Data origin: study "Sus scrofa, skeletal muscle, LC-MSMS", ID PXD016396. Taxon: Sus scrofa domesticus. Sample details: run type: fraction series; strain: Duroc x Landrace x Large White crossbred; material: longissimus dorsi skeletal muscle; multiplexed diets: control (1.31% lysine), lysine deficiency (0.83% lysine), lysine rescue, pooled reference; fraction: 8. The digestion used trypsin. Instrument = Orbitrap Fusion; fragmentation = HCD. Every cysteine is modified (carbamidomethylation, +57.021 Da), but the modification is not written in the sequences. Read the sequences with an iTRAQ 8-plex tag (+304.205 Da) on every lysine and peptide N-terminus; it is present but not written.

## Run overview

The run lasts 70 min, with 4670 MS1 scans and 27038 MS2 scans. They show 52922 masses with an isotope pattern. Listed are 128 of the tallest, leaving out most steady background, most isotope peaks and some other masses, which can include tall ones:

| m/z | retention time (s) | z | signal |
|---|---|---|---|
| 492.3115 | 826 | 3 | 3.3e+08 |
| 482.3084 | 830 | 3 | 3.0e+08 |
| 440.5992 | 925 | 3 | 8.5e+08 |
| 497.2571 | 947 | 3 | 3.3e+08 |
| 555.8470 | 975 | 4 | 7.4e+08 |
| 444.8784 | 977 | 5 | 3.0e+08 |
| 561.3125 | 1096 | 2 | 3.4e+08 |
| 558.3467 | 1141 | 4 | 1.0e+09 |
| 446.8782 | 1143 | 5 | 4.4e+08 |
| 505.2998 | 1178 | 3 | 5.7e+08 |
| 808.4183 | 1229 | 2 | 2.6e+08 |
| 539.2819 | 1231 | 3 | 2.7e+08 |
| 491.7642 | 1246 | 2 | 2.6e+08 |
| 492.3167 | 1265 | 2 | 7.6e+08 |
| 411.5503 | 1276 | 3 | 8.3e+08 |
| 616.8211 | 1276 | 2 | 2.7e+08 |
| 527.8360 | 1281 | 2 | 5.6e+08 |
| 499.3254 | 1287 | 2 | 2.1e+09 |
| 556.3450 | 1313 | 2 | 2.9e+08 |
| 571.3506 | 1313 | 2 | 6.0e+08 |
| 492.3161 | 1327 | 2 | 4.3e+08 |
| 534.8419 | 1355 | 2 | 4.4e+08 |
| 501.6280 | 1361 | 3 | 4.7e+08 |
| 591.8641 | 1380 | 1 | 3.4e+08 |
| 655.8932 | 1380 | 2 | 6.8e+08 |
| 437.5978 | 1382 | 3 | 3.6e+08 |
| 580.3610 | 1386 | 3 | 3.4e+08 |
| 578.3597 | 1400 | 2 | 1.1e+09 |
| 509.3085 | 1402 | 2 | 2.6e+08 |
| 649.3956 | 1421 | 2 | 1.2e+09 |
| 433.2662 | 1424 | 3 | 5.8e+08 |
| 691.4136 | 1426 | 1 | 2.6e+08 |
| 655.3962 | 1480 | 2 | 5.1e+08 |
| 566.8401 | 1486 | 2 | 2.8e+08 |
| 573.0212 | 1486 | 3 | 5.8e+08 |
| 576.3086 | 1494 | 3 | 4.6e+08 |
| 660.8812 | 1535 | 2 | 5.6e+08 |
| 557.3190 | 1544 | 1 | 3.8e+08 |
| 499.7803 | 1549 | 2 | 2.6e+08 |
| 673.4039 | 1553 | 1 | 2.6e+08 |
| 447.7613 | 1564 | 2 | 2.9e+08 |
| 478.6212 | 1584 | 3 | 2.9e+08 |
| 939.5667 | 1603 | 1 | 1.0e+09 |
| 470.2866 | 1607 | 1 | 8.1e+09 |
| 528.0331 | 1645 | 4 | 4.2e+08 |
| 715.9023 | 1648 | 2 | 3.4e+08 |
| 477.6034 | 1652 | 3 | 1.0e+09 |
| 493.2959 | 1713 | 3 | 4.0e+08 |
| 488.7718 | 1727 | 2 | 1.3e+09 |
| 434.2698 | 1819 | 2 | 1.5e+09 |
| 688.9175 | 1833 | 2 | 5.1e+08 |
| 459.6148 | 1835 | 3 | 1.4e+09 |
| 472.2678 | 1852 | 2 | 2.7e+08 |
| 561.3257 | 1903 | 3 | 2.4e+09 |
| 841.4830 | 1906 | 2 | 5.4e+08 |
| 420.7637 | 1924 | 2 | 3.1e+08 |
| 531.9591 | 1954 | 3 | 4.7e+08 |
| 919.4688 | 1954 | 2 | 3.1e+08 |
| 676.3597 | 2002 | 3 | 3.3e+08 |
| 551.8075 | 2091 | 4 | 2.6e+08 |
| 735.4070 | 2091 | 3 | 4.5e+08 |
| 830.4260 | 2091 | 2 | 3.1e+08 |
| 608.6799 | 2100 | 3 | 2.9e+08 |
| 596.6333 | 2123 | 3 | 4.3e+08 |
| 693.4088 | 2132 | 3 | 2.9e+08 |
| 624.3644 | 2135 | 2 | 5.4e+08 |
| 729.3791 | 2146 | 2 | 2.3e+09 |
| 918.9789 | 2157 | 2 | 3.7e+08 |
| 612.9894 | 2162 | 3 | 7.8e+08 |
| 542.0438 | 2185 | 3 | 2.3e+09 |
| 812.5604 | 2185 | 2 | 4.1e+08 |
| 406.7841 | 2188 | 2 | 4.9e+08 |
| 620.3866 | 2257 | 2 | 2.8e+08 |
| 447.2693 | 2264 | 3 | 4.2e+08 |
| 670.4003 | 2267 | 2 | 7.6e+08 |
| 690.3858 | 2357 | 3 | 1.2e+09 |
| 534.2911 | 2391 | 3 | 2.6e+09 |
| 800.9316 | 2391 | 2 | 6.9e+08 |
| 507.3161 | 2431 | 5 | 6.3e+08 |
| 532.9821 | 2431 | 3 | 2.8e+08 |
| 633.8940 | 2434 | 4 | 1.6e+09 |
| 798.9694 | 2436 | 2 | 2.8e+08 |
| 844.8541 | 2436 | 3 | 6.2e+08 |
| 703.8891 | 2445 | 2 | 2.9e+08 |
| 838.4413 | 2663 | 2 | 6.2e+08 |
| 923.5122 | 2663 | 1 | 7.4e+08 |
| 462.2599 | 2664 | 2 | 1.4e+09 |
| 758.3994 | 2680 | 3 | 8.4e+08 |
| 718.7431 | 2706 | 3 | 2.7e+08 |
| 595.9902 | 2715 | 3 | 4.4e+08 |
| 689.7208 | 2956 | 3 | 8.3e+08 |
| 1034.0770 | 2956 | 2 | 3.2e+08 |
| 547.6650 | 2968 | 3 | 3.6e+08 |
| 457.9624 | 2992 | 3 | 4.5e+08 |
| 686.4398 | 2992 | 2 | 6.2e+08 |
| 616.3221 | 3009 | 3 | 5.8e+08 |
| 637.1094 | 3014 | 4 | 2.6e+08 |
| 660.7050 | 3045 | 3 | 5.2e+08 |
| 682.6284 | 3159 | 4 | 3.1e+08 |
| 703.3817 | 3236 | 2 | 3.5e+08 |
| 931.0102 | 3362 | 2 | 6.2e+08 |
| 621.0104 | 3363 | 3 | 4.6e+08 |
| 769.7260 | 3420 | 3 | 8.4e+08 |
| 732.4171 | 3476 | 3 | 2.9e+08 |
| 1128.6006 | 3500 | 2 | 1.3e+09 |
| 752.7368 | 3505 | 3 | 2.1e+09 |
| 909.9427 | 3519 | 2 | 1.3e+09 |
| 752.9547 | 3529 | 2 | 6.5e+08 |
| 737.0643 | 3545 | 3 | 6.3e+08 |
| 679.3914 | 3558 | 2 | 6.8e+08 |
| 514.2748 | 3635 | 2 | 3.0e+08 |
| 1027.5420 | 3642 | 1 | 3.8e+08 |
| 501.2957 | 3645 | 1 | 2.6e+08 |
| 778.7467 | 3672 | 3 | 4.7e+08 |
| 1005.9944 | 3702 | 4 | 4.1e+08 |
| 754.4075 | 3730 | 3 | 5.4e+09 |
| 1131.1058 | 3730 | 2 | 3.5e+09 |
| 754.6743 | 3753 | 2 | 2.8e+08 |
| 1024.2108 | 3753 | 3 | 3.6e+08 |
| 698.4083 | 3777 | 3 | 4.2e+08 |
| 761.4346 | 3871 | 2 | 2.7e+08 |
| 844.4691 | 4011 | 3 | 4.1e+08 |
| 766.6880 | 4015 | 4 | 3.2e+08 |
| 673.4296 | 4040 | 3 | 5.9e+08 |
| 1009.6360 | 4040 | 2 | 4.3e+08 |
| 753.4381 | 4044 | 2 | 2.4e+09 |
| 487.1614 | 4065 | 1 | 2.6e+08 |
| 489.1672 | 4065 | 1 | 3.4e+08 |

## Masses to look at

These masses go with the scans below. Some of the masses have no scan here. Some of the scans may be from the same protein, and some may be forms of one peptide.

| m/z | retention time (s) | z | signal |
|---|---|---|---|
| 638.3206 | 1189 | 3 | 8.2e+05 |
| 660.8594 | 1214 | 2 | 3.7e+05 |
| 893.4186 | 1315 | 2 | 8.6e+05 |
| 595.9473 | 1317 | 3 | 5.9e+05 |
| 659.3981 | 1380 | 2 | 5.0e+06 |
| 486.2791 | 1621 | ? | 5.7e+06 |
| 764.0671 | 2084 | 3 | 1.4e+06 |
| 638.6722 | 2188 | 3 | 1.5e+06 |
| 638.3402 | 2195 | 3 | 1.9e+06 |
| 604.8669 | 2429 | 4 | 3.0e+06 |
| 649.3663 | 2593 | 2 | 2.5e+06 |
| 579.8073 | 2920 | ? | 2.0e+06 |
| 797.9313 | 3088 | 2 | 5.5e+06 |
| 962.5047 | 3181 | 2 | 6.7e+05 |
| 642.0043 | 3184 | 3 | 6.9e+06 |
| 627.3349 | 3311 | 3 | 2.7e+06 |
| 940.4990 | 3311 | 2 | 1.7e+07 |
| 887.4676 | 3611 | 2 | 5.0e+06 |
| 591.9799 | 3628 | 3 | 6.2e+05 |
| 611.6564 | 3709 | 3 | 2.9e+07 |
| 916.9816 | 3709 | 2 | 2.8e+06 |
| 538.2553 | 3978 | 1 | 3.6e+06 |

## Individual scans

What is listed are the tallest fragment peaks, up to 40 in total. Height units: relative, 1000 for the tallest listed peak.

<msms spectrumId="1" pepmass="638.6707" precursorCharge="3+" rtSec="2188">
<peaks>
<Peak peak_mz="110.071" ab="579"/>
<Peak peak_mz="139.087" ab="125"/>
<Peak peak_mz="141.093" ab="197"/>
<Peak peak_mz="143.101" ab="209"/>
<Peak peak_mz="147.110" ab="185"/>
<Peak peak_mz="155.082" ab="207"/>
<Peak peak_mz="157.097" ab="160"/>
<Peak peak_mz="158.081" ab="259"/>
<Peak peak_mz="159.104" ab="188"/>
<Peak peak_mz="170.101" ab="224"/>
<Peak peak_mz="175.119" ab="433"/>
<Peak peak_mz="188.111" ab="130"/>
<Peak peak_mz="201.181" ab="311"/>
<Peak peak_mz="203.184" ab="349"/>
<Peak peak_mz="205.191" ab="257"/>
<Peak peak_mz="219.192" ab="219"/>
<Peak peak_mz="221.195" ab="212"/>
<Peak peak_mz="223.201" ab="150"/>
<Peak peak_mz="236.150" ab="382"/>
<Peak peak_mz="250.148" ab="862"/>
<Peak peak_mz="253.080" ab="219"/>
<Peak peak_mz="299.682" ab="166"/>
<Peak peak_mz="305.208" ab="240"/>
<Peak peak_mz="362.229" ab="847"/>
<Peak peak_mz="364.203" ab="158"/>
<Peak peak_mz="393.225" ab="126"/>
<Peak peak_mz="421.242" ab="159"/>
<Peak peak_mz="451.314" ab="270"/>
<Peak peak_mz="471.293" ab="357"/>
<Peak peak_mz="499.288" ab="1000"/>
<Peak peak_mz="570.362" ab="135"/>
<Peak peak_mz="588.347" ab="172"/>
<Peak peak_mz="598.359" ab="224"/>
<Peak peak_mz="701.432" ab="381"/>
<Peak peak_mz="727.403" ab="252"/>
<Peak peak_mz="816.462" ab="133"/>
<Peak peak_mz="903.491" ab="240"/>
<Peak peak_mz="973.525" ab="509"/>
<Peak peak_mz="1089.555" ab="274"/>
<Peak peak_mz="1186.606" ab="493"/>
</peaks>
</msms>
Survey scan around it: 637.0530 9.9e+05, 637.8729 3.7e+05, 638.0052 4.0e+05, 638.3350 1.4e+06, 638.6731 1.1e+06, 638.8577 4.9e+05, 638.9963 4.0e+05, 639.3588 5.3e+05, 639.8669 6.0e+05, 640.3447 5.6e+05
Ions assigned: 110.07 H immonium | 155.08 internal PG | 175.12 y1+ | 250.15 b2++ | 299.68 b3++ | 362.23 b1+ | 364.20 b4++ | 471.29 a2+ | 499.29 b2+ | 570.36 a3+ | 588.35 y5+ | 598.36 b3+ | 701.43 y6+ | 727.40 b4+ | 816.46 y7+ | 903.49 y8+ | 1089.56 y10+ | 1186.61 y11+
Call: GHVEPGESDLQTALR selected as M+1, probability 99%

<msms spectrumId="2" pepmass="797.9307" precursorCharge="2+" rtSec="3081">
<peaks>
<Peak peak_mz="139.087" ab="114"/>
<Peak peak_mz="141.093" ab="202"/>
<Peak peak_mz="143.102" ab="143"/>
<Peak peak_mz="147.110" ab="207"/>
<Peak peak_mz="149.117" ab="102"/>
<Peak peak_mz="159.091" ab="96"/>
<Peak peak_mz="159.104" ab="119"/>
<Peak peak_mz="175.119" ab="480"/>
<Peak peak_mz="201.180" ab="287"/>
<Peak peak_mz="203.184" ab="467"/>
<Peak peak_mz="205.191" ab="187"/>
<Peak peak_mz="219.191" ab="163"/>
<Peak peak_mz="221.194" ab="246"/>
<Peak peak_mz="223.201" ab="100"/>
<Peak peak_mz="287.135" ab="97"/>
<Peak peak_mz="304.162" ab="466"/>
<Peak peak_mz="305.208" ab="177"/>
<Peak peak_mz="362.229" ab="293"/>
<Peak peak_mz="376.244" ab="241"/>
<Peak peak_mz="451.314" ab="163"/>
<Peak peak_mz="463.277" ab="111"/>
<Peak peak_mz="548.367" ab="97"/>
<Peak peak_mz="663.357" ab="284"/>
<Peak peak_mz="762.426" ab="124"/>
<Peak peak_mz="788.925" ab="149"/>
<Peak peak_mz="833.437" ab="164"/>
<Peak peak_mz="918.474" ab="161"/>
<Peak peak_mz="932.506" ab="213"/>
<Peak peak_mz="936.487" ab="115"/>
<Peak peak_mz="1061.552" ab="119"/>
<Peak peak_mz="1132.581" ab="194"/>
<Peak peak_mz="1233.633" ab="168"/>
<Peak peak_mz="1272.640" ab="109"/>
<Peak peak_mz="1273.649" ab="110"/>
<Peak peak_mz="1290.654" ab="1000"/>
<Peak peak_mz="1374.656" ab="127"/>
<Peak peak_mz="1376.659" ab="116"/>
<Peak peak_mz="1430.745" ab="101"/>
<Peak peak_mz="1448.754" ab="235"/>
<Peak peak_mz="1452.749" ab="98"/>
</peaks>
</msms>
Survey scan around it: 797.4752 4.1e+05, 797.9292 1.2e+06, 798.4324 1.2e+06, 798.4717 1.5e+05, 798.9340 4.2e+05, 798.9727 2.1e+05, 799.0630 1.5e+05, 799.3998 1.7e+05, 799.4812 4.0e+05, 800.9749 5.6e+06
Ions assigned: 175.12 y1+ | 287.14 y2-NH3+ | 304.16 y2+ | 362.23 b1+ | 463.28 b2+ | 663.36 b4+ | 762.43 b5+ | 788.93 parent-H2O++ | 833.44 y7+ | 918.47 b7-H2O+ | 932.51 y8+ | 936.49 b7+ | 1061.55 y9+ | 1132.58 y10+ | 1233.63 y11+
Call: GTAEVSSILEER, probability 99%

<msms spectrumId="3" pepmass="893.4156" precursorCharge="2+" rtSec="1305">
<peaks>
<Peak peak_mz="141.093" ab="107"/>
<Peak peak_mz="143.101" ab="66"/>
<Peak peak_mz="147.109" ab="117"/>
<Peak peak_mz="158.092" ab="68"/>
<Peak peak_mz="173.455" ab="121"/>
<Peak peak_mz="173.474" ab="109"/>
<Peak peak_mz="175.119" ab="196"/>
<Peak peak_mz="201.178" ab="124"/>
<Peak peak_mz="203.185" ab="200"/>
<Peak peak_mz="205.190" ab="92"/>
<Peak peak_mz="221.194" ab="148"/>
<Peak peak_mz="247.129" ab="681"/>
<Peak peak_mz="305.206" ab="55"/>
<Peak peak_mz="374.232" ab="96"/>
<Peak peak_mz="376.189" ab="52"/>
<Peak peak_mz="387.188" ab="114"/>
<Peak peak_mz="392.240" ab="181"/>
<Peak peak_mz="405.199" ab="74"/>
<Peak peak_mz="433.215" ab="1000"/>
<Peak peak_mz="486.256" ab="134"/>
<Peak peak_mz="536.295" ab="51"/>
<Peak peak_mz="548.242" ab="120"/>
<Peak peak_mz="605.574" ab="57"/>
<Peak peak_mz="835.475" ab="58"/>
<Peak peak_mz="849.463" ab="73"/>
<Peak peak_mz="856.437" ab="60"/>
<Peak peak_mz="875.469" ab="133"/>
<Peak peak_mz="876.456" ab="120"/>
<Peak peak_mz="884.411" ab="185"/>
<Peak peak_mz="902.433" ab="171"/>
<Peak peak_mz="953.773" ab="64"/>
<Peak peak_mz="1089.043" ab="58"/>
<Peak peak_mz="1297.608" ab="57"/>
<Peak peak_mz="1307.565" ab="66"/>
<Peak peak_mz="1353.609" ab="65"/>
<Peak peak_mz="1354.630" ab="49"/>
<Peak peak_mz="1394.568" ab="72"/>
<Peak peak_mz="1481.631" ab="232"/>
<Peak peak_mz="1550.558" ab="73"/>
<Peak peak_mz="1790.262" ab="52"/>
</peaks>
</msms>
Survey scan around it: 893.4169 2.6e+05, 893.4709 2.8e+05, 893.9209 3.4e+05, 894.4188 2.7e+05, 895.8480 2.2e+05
Ions assigned: 158.09 y1-NH3+ | 175.12 y1+ | 376.19 y4+ | 392.24 b1+ | 433.22 y5+ | 536.30 b3+ | 548.24 y6+ | 884.41 b6+ | 902.43 y10+ | 1307.57 y14+ | 1353.61 b11+
Call: SSGCSTPSGIDGGSGR, probability 99%

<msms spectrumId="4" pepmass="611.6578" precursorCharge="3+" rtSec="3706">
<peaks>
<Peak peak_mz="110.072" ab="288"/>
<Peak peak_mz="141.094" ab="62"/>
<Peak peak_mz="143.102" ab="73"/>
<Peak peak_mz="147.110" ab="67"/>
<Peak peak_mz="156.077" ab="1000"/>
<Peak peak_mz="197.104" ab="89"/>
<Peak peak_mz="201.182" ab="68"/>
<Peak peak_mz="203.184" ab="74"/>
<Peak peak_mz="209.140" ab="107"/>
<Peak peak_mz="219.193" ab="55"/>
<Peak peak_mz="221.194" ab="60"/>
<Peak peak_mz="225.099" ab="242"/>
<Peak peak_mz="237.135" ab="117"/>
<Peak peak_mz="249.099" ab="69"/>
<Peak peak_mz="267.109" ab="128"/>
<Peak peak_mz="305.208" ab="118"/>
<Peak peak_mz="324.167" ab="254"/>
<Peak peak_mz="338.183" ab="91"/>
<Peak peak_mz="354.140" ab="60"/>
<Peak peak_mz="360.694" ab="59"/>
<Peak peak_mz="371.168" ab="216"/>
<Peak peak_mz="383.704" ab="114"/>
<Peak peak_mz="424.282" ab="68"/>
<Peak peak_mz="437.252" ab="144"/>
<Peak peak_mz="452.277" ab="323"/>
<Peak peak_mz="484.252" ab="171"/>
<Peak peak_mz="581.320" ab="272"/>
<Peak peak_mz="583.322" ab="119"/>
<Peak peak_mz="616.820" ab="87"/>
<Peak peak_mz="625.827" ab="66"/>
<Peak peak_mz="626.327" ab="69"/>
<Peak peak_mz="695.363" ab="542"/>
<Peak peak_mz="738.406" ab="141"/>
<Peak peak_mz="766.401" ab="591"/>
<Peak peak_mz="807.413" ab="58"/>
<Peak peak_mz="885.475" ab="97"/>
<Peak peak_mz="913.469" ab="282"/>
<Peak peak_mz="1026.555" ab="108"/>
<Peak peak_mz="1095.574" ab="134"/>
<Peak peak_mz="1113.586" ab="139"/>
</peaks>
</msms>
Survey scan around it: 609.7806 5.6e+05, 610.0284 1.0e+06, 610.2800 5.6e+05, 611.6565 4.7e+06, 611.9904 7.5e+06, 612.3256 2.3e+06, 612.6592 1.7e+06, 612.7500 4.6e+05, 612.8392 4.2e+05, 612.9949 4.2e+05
Ions assigned: 110.07 H immonium | 156.08 y1+ | 197.10 internal SH-CO | 209.14 internal HV-CO | 225.10 internal SH | 237.14 internal HV | 267.11 y2-NH3+ | 324.17 internal SHV | 338.18 internal LSH | 354.14 y3-NH3+ | 360.69 y6++ | 371.17 y3+ | 424.28 a1+ | 437.25 internal LSHV | 452.28 b1+ | 484.25 y4+ | 581.32 b2+ | 583.32 y5+ | 616.82 b8-H2O++ | 625.83 b8++ | 626.33 b8++ isotope | 695.36 b3+ | 738.41 a4+ | 766.40 b4+ | 807.41 y7+ | 885.48 a5+ | 913.47 b5+ | 1026.56 b6+ | 1095.57 b7-H2O+ | 1113.59 b7+
Call: FENAFLSHVISQH, probability 99%

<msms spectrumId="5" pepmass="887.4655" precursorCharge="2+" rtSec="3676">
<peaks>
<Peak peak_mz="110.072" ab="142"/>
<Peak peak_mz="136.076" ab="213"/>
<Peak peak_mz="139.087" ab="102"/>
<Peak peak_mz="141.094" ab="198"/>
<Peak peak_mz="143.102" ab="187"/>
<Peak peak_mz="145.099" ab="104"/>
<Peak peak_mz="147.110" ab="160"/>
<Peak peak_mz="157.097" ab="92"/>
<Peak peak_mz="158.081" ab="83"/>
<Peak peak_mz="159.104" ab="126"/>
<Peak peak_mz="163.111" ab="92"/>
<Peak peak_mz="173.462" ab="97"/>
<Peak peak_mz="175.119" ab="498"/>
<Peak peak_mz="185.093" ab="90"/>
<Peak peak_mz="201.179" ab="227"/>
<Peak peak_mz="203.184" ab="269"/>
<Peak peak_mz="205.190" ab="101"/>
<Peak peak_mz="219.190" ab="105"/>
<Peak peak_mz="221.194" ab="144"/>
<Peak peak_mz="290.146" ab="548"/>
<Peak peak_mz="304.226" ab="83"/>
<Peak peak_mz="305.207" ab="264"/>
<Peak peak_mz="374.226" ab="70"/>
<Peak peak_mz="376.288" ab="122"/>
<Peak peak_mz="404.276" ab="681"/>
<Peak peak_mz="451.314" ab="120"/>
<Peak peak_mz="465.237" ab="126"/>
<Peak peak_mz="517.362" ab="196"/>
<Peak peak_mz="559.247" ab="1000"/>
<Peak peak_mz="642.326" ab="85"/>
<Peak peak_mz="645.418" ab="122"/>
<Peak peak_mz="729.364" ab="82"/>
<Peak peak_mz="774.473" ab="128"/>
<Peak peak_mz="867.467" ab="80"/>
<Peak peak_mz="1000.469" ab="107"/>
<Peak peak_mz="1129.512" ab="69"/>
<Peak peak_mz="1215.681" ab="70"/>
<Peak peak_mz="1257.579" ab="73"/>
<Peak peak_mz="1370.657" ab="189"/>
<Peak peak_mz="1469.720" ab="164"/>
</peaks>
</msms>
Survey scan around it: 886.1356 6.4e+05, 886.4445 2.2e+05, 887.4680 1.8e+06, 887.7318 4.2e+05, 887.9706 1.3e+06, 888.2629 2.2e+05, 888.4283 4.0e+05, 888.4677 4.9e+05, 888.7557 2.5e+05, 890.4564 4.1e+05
Ions assigned: 175.12 y1+ | 290.15 y2+ | 376.29 a1+ | 404.28 b1+ | 517.36 b2+ | 559.25 y5+ | 645.42 b3+ | 774.47 b4+ | 1000.47 y9+ | 1129.51 y10+ | 1215.68 b8+ | 1257.58 y11+ | 1370.66 y12+
Call: VLQELVNDGPDDR, probability 99%

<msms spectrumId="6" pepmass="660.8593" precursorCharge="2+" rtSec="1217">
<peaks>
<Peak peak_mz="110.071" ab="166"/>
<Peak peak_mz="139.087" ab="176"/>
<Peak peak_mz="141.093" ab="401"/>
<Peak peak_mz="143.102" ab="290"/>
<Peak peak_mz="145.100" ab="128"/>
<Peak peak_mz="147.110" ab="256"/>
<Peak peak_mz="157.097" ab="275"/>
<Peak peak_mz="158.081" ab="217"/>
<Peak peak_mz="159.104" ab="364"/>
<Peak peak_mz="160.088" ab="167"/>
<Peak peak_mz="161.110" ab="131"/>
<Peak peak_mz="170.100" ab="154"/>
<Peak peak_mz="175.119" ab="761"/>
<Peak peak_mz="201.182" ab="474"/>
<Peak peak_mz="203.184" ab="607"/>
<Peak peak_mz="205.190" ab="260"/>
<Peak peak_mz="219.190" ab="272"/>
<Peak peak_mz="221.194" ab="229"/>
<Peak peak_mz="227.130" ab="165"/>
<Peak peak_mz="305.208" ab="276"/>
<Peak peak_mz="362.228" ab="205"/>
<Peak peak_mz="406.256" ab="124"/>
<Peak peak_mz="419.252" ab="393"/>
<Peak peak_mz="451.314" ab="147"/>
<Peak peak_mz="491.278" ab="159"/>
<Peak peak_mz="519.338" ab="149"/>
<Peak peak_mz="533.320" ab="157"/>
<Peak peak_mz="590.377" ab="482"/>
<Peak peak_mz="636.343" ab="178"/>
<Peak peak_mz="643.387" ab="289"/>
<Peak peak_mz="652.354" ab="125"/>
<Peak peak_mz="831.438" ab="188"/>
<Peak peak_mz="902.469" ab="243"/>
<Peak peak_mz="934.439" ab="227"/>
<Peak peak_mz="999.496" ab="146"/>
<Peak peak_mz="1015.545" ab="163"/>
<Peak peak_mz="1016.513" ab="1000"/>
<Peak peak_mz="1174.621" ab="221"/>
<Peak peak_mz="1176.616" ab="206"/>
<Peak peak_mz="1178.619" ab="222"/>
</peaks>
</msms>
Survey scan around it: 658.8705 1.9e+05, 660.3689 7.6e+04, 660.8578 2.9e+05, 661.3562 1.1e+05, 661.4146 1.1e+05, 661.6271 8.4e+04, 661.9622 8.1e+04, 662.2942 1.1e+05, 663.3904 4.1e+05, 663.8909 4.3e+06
Ions assigned: 175.12 y1+ | 419.25 b1+ | 652.35 parent-NH3++ | 831.44 y7+ | 902.47 y8+ | 934.44 b6+
Call: NASNNELVR, probability 85%

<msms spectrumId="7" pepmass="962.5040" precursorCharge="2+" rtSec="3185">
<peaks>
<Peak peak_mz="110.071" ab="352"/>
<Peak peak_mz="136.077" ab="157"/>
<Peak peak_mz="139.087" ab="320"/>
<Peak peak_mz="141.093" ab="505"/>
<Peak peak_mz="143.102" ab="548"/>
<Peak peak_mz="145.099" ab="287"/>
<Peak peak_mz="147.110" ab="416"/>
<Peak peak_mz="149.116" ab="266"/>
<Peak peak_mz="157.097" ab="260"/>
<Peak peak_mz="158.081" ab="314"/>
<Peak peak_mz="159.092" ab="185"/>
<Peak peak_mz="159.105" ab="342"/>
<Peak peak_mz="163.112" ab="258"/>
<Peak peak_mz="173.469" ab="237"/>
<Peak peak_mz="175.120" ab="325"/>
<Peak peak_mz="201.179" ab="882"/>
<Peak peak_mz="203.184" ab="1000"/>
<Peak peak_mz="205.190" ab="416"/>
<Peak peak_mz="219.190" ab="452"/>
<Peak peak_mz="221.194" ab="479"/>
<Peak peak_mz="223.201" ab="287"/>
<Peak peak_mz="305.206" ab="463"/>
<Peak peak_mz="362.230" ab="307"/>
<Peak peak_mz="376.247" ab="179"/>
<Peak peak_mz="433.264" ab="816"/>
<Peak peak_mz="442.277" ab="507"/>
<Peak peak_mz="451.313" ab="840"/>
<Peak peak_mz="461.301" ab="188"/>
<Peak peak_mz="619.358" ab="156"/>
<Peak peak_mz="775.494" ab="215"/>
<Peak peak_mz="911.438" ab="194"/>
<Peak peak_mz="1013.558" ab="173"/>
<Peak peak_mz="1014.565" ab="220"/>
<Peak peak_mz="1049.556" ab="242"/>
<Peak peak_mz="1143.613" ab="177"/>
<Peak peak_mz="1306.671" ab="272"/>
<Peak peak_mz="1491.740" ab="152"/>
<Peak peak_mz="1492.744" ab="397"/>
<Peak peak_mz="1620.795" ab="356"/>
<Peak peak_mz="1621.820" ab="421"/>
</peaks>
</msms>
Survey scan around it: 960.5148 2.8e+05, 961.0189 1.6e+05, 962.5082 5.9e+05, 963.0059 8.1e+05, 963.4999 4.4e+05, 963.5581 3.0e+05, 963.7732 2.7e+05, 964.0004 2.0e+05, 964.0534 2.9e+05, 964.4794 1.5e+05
Ions assigned: 110.07 H immonium | 136.08 Y immonium | 159.09 W immonium | 175.12 y1+ | 433.26 b1+ | 442.28 y4+ | 619.36 b2+ | 911.44 b4+ | 1013.56 y9+ | 1014.57 y9+ isotope | 1491.74 y12+
Call: QWYESHYALPLGR, probability 90%

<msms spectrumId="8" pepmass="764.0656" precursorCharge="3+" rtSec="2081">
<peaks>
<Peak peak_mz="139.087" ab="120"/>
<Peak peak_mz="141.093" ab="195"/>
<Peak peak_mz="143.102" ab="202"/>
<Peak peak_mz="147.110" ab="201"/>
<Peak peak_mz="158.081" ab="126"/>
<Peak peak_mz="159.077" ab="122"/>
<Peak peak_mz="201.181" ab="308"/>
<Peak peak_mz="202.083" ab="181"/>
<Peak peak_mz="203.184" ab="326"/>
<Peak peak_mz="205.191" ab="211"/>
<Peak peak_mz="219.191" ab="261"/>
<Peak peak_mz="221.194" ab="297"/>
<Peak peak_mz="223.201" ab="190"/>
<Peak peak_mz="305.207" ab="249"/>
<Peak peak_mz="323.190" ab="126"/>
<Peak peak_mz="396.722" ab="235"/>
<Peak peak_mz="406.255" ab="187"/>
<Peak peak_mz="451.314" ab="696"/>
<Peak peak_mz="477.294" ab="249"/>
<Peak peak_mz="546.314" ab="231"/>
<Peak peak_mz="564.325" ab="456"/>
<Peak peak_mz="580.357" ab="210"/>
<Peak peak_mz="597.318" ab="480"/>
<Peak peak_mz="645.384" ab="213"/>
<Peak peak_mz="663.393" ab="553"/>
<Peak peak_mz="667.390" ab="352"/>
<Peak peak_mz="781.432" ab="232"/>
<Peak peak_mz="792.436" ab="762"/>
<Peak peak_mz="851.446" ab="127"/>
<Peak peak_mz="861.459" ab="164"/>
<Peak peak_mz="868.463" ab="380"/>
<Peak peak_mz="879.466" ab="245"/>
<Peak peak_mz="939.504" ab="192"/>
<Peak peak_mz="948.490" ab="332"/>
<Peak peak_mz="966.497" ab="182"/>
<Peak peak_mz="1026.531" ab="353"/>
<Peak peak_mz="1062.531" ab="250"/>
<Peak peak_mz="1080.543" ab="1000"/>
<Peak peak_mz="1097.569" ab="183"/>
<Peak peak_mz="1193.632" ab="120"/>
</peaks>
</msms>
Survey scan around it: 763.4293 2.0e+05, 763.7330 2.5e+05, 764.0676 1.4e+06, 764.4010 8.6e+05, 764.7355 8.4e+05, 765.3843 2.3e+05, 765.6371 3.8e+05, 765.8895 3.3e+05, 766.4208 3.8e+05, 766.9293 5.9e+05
Ions assigned: 159.08 internal AS | 202.08 internal SN | 406.26 b1+ | 451.31 y1+ | 477.29 b2+ | 546.31 b3-H2O+ | 564.33 b3+ | 580.36 y2+ | 597.32 y9-NH3++ | 645.38 b4-H2O+ | 663.39 b4+ | 667.39 y3+ | 781.43 y4+ | 792.44 b5+ | 861.46 b6-H2O+ | 868.46 y5+ | 879.47 b6+ | 939.50 y6+ | 948.49 b7-H2O+ | 966.50 b7+ | 1026.53 y7+ | 1062.53 b8-H2O+ | 1080.54 b8+ | 1097.57 y8+ | 1193.63 b9+
Call: TASVESSNLASASNSEK, probability 99%

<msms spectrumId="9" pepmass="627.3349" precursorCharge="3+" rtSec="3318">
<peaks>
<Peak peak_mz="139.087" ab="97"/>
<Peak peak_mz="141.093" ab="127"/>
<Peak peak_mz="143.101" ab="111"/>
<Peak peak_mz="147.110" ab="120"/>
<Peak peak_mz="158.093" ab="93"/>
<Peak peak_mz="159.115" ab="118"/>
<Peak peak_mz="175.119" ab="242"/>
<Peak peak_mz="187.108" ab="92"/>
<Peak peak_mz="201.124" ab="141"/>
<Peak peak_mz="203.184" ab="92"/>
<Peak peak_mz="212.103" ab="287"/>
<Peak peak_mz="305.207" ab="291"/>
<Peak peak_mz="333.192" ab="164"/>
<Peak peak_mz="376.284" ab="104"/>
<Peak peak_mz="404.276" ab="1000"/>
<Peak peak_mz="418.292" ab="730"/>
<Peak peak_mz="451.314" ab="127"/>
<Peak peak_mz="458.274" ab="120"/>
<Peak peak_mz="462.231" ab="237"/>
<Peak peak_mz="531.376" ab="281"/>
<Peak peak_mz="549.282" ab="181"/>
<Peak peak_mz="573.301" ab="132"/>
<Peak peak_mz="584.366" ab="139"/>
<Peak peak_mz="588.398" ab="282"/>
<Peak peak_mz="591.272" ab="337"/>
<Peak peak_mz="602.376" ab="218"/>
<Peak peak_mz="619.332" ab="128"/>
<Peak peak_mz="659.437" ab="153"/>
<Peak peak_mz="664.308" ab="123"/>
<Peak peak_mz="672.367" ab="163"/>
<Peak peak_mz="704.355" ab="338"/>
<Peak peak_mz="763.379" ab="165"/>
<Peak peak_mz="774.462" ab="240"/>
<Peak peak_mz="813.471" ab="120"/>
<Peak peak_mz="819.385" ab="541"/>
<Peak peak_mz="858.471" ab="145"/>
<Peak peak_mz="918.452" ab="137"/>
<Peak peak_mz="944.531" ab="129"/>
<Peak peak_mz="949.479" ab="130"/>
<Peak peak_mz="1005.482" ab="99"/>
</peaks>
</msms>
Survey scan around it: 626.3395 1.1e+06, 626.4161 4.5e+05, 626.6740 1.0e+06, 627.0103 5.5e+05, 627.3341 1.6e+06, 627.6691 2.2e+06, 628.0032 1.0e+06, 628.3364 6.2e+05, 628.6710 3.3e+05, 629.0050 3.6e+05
Ions assigned: 158.09 y1-NH3+ | 175.12 y1+ | 187.11 internal SV | 333.19 y3+ | 418.29 b1+ | 462.23 y4+ | 531.38 b2+ | 588.40 b3+ | 591.27 y5+ | 659.44 b4+ | 704.36 y6+ | 774.46 b5+ | 819.39 y7+ | 918.45 y8+ | 944.53 b7-H2O+ | 1005.48 y9+
Call: ILGADTSVDLEETGR, probability 99%

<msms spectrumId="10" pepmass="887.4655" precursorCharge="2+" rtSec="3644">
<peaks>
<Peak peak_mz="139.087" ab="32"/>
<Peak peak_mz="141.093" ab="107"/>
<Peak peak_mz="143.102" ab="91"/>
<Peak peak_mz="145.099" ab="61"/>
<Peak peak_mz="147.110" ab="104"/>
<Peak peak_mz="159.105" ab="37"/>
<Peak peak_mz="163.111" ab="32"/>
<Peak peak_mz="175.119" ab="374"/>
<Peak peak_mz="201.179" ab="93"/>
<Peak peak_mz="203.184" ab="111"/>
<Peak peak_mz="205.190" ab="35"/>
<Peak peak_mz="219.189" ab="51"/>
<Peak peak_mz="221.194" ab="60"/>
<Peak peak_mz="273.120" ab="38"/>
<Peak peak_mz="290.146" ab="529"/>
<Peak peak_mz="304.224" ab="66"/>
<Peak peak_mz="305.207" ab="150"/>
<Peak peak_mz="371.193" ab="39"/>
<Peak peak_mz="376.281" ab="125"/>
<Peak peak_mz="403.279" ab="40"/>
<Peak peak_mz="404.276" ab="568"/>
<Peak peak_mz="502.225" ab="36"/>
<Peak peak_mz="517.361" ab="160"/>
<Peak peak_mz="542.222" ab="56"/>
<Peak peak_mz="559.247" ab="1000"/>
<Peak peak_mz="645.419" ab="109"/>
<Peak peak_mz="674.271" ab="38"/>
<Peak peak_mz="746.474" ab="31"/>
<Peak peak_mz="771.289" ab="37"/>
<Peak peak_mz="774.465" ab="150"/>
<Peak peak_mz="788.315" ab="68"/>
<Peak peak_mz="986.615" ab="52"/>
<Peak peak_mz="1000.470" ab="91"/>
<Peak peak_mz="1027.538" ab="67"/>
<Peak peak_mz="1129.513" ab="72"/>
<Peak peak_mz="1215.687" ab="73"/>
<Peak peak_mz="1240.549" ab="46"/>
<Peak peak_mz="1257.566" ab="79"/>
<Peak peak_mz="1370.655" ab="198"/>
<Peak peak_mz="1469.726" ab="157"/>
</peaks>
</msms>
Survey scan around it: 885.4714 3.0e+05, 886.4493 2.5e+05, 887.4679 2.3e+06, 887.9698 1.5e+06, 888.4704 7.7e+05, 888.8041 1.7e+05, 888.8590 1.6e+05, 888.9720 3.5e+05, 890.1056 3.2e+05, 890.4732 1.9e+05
The same precursor as scan 5. Recurring here: scan 5's b8+, y1+, y2+, y5+, y9+, y10+, y11+ and y12+.
Ions assigned: 175.12 y1+ | 273.12 y2-NH3+ | 290.15 y2+ | 371.19 internal LQE | 376.28 a1+ | 404.28 b1+ | 502.23 y4+ | 517.36 b2+ | 542.22 y5-NH3+ | 559.25 y5+ | 645.42 b3+ | 674.27 y6+ | 746.47 a4+ | 771.29 y7-NH3+ | 774.47 b4+ | 788.32 y7+ | 986.62 b6+ | 1000.47 y9+ | 1129.51 y10+ | 1215.69 b8+ | 1240.55 y11-NH3+ | 1257.57 y11+ | 1370.66 y12+
Call: VLQELVNDGPDDR, probability 99%

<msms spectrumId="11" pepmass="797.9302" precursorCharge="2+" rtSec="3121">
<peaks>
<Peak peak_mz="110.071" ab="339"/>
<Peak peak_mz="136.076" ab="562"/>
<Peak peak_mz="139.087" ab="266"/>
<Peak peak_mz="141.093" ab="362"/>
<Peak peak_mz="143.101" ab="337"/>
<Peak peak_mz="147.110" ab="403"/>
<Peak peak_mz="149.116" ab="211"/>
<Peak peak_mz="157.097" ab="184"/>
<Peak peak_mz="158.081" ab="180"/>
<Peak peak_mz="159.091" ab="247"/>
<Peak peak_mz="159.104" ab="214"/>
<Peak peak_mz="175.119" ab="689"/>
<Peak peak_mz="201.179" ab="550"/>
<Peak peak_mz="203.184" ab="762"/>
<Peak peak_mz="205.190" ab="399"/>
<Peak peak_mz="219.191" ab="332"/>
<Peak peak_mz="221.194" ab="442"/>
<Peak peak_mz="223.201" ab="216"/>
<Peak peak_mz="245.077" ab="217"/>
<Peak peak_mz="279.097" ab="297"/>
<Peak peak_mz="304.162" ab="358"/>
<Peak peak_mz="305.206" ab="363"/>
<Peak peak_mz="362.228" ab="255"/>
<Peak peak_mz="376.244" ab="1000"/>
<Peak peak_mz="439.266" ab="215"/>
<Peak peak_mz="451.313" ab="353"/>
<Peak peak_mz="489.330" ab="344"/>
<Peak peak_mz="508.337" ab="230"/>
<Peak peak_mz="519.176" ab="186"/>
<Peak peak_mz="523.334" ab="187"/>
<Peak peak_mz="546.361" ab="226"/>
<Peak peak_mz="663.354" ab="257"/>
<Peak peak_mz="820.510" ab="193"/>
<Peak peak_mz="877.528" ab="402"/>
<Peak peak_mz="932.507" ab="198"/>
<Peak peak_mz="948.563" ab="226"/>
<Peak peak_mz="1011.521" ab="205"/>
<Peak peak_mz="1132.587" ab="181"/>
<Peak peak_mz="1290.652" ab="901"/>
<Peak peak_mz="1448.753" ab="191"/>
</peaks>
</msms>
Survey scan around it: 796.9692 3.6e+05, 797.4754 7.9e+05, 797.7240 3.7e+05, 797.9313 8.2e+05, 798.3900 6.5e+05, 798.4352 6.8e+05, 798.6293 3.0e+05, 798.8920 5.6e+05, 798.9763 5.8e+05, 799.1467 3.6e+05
Same precursor as scan 2. The peaks in common include that scan's y1+, y2+, y8+ and y10+.
Ions assigned: 175.12 y1+ | 304.16 y2+ | 932.51 y8+ | 1132.59 y10+
Call: GTAEVSSILEER, probability 90%

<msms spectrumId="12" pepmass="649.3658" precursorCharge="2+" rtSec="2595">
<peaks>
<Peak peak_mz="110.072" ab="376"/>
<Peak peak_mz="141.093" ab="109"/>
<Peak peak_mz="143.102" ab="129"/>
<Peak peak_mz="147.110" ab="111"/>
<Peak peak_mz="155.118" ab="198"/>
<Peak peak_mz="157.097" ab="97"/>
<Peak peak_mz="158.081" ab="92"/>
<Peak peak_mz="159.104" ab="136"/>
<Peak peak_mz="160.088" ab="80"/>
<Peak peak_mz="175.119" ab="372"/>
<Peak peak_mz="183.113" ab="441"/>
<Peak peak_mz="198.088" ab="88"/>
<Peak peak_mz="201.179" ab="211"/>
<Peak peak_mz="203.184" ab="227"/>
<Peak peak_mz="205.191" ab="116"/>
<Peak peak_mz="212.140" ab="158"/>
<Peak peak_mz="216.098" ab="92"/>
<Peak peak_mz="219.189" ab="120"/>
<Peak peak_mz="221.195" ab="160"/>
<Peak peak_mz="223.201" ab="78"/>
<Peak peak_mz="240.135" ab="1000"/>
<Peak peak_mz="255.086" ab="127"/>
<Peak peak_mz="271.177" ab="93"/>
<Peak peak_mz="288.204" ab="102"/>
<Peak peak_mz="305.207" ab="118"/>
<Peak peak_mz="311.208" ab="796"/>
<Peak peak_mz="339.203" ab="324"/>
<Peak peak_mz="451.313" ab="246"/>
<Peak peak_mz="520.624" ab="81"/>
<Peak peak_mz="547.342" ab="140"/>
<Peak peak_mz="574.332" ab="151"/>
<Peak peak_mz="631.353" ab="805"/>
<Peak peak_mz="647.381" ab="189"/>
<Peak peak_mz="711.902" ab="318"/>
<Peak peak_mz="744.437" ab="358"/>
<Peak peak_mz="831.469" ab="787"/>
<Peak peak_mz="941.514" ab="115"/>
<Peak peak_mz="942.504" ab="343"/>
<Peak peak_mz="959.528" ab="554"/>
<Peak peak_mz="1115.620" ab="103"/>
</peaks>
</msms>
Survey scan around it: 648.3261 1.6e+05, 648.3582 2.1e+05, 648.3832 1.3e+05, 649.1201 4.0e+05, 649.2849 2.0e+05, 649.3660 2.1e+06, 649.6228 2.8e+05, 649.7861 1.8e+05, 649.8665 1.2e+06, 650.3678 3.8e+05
Ions assigned: no assignments
Call: not identified

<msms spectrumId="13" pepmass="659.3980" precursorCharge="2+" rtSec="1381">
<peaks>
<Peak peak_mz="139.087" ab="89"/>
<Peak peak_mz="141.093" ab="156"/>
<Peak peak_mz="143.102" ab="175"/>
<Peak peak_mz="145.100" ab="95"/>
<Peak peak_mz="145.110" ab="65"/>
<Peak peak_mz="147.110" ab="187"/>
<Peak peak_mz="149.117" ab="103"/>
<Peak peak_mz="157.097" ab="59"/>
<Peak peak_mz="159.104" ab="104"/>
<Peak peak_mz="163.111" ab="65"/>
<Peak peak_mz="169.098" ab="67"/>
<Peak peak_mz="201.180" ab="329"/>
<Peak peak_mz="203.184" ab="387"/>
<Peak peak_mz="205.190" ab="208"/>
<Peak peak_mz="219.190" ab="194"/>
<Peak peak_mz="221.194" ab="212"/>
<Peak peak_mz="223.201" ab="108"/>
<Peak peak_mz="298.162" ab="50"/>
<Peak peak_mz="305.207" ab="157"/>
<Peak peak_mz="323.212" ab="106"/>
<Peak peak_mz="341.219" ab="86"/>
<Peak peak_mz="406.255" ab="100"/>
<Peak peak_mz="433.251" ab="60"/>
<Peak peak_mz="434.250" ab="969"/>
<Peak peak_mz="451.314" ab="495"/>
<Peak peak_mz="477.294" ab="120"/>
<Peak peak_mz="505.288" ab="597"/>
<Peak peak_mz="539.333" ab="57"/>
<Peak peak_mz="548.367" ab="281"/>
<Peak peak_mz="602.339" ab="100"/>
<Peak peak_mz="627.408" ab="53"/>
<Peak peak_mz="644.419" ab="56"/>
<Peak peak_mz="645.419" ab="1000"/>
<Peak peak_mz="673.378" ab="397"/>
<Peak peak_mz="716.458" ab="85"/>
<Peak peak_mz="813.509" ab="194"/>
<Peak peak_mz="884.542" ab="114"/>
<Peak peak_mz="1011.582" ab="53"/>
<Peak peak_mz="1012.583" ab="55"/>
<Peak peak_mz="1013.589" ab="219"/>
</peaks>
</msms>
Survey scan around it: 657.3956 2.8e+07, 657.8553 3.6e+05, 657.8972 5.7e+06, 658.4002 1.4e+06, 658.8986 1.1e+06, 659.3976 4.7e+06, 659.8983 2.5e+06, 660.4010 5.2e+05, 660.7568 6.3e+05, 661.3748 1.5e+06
Ions assigned: 169.10 internal AP | 406.26 a1+ | 434.25 b1+ | 451.31 y1+ | 477.29 a2+ | 505.29 b2+ | 548.37 y2+ | 602.34 b3+ | 627.41 y3-H2O+ | 645.42 y3+ | 673.38 b4+ | 716.46 y4+ | 813.51 y5+ | 884.54 y6+
Call: EAPAPPK, probability 99%

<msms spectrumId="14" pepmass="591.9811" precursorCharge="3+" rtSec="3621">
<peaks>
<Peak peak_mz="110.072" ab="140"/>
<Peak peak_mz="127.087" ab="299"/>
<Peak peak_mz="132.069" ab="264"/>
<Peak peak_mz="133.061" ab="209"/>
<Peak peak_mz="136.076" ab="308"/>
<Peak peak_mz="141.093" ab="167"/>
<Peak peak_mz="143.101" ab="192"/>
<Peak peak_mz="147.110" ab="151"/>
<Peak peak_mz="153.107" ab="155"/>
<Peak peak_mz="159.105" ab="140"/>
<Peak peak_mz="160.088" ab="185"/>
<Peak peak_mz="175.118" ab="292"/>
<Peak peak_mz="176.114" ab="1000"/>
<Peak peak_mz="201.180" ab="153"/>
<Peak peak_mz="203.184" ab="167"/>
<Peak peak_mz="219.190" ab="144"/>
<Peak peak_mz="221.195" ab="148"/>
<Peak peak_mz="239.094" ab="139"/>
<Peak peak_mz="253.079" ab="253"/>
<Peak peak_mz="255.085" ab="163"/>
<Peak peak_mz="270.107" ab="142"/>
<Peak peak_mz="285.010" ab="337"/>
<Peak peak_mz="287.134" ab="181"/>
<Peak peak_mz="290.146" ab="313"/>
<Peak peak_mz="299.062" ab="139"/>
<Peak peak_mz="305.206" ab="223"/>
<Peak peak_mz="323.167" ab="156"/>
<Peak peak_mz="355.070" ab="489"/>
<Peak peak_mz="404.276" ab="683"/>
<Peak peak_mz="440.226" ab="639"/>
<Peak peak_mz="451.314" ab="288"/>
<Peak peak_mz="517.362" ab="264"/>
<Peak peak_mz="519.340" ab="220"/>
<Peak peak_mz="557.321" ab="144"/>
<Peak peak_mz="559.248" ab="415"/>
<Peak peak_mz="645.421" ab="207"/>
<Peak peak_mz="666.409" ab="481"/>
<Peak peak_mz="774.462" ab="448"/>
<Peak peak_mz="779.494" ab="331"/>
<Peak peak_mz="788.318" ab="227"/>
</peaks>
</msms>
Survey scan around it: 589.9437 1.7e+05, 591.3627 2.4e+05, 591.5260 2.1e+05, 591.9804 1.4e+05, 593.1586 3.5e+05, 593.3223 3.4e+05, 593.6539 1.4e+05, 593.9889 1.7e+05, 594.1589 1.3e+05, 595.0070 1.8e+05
The same neutral mass as scan 5, in a different charge state. The peaks in common include scan 5's b1+, b2+, b3+, b4+, y1+, y2+ and y5+.
Ions assigned: 175.12 y1+ | 270.11 internal DGP | 290.15 y2+ | 404.28 b1+ | 517.36 b2+ | 559.25 y5+ | 645.42 b3+ | 774.46 b4+ | 788.32 y7+
Call: VLQELVNDGPDDR, probability 99%

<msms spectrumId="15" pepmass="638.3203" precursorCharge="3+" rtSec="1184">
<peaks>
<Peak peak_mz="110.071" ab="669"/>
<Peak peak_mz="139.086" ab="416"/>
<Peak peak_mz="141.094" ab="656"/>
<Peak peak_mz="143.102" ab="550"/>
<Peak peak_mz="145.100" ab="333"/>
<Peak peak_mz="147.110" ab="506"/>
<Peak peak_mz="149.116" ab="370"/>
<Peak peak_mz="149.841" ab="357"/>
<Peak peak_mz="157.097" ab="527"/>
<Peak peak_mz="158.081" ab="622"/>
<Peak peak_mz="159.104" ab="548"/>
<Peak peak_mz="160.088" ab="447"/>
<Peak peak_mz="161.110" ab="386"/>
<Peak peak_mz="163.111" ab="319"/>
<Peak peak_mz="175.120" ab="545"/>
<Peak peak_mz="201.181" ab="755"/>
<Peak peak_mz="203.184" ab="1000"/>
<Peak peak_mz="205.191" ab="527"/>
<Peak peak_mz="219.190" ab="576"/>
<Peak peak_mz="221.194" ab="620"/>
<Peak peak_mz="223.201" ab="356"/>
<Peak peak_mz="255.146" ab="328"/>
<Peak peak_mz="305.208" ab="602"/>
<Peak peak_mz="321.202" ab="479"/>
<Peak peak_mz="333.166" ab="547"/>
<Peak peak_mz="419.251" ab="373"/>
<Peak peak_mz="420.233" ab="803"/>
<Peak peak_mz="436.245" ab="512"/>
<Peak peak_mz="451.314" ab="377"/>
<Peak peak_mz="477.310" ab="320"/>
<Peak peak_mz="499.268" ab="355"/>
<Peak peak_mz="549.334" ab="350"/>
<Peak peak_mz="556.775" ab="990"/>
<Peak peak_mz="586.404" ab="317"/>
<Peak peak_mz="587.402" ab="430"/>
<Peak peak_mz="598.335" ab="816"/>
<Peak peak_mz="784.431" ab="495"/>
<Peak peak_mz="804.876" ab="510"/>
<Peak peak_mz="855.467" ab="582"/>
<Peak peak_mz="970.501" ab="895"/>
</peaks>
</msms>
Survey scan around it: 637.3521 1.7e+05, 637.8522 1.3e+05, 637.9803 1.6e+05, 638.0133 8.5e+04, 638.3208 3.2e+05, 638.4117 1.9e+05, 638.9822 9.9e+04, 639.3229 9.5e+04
Ions assigned: 110.07 H immonium | 175.12 y1+ | 255.15 y2-NH3+ | 436.25 b1+ | 499.27 y8++ | 549.33 b2+ | 556.78 y9++ | 598.34 y5+
Call: MLHDN[Deamidated]RNEPTQPR, probability 85%; alternatively MLHDNRN[Deamidated]EPTQPR, probability 15%

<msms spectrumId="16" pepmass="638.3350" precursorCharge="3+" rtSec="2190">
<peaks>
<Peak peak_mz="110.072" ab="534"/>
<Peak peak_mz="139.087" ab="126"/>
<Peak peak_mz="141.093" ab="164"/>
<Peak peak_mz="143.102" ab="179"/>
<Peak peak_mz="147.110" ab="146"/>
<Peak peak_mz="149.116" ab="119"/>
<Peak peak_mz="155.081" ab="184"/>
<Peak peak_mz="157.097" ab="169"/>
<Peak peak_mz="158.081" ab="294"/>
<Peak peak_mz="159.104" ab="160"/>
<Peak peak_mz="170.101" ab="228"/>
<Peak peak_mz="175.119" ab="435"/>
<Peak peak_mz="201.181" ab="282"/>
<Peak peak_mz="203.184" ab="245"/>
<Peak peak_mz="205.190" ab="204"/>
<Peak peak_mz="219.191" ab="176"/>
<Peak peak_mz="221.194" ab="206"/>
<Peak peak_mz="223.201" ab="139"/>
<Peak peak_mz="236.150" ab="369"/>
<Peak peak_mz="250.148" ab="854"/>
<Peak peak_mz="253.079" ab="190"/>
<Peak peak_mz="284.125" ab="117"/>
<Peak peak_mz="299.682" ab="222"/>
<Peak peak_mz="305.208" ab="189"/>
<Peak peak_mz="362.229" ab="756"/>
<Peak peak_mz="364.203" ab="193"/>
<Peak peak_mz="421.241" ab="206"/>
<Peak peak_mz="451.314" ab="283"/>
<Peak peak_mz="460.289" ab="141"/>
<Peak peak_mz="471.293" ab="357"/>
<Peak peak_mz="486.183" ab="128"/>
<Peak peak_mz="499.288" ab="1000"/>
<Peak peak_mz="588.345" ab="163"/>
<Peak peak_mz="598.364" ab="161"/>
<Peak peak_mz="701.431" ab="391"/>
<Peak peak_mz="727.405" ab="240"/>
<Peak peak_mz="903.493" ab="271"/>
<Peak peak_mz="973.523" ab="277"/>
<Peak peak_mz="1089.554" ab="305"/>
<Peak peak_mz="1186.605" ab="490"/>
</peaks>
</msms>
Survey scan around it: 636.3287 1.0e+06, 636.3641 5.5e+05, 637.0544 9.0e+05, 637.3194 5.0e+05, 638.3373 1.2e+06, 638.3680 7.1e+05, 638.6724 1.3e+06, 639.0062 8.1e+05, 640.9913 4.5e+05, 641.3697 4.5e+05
Ions assigned: 110.07 H immonium | 155.08 internal PG | 175.12 y1+ | 250.15 b2++ | 284.13 internal EPG | 299.68 b3++ | 362.23 b1+ | 364.20 b4++ | 460.29 y4+ | 471.29 a2+ | 486.18 internal PGESD | 499.29 b2+ | 588.35 y5+ | 598.36 b3+ | 701.43 y6+ | 727.41 b4+ | 903.49 y8+ | 1089.55 y10+ | 1186.61 y11+
Call: GHVEPGESDLQTALR, probability 99%

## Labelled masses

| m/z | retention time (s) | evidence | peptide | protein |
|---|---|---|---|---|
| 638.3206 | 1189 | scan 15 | MLHDN[Deamidated]RNEPTQPR (site uncertain) | PDLIM3 |
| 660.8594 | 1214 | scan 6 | NASNNELVR | RPS8 |
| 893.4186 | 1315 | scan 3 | SSGCSTPSGIDGGSGR | PDLIM3 |
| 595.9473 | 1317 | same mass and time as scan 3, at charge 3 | SSGCSTPSGIDGGSGR | PDLIM3 |
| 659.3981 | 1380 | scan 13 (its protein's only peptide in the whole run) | EAPAPPK | RPL23A (rests on one peptide) |
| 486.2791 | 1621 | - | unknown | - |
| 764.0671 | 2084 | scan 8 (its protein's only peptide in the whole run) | TASVESSNLASASNSEK | UBX domain-containing protein 4 (A0A480YUH1) (rests on one peptide) |
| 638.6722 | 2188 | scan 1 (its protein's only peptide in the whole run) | GHVEPGESDLQTALR selected as M+1 | NUDT2 (rests on one peptide) |
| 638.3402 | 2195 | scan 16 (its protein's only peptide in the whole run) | GHVEPGESDLQTALR | NUDT2 (rests on one peptide) |
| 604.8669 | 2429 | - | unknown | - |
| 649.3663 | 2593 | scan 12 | unknown | - |
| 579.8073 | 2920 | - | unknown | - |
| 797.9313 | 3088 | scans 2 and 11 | GTAEVSSILEER | ATP5F1A |
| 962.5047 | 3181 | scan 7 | QWYESHYALPLGR | RPS8 |
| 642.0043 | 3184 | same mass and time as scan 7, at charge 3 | QWYESHYALPLGR | RPS8 |
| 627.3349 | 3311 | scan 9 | ILGADTSVDLEETGR | ATP5F1A |
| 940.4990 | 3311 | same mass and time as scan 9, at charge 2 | ILGADTSVDLEETGR | ATP5F1A |
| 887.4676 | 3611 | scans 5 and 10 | VLQELVNDGPDDR | PDLIM3 |
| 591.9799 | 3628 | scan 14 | VLQELVNDGPDDR | PDLIM3 |
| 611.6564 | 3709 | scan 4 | FENAFLSHVISQH | ATP5F1A |
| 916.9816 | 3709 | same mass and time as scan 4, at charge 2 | FENAFLSHVISQH | ATP5F1A |
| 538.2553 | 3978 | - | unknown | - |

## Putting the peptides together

- Scans 2, 4, 9 and 11: 3 peptides of ATP synthase F(1) complex subunit alpha, mitochondrial (ATP5F1A, P80021). These scans cover residues 47-73 and 507-519 of its 553 residues.
- Scans 3, 5, 10, 14 and 15: 3 peptides of PDZ and LIM domain protein 3 (PDLIM3, Q6QGC0). These scans cover residues 132-147, 237-249 and 256-268 of its 365 residues.
- Scans 6 and 7: 2 peptides of 40S ribosomal protein S8 (RPS8, A0A4X1W9D1). These scans cover residues 145-153 and 172-184 of its 269 residues.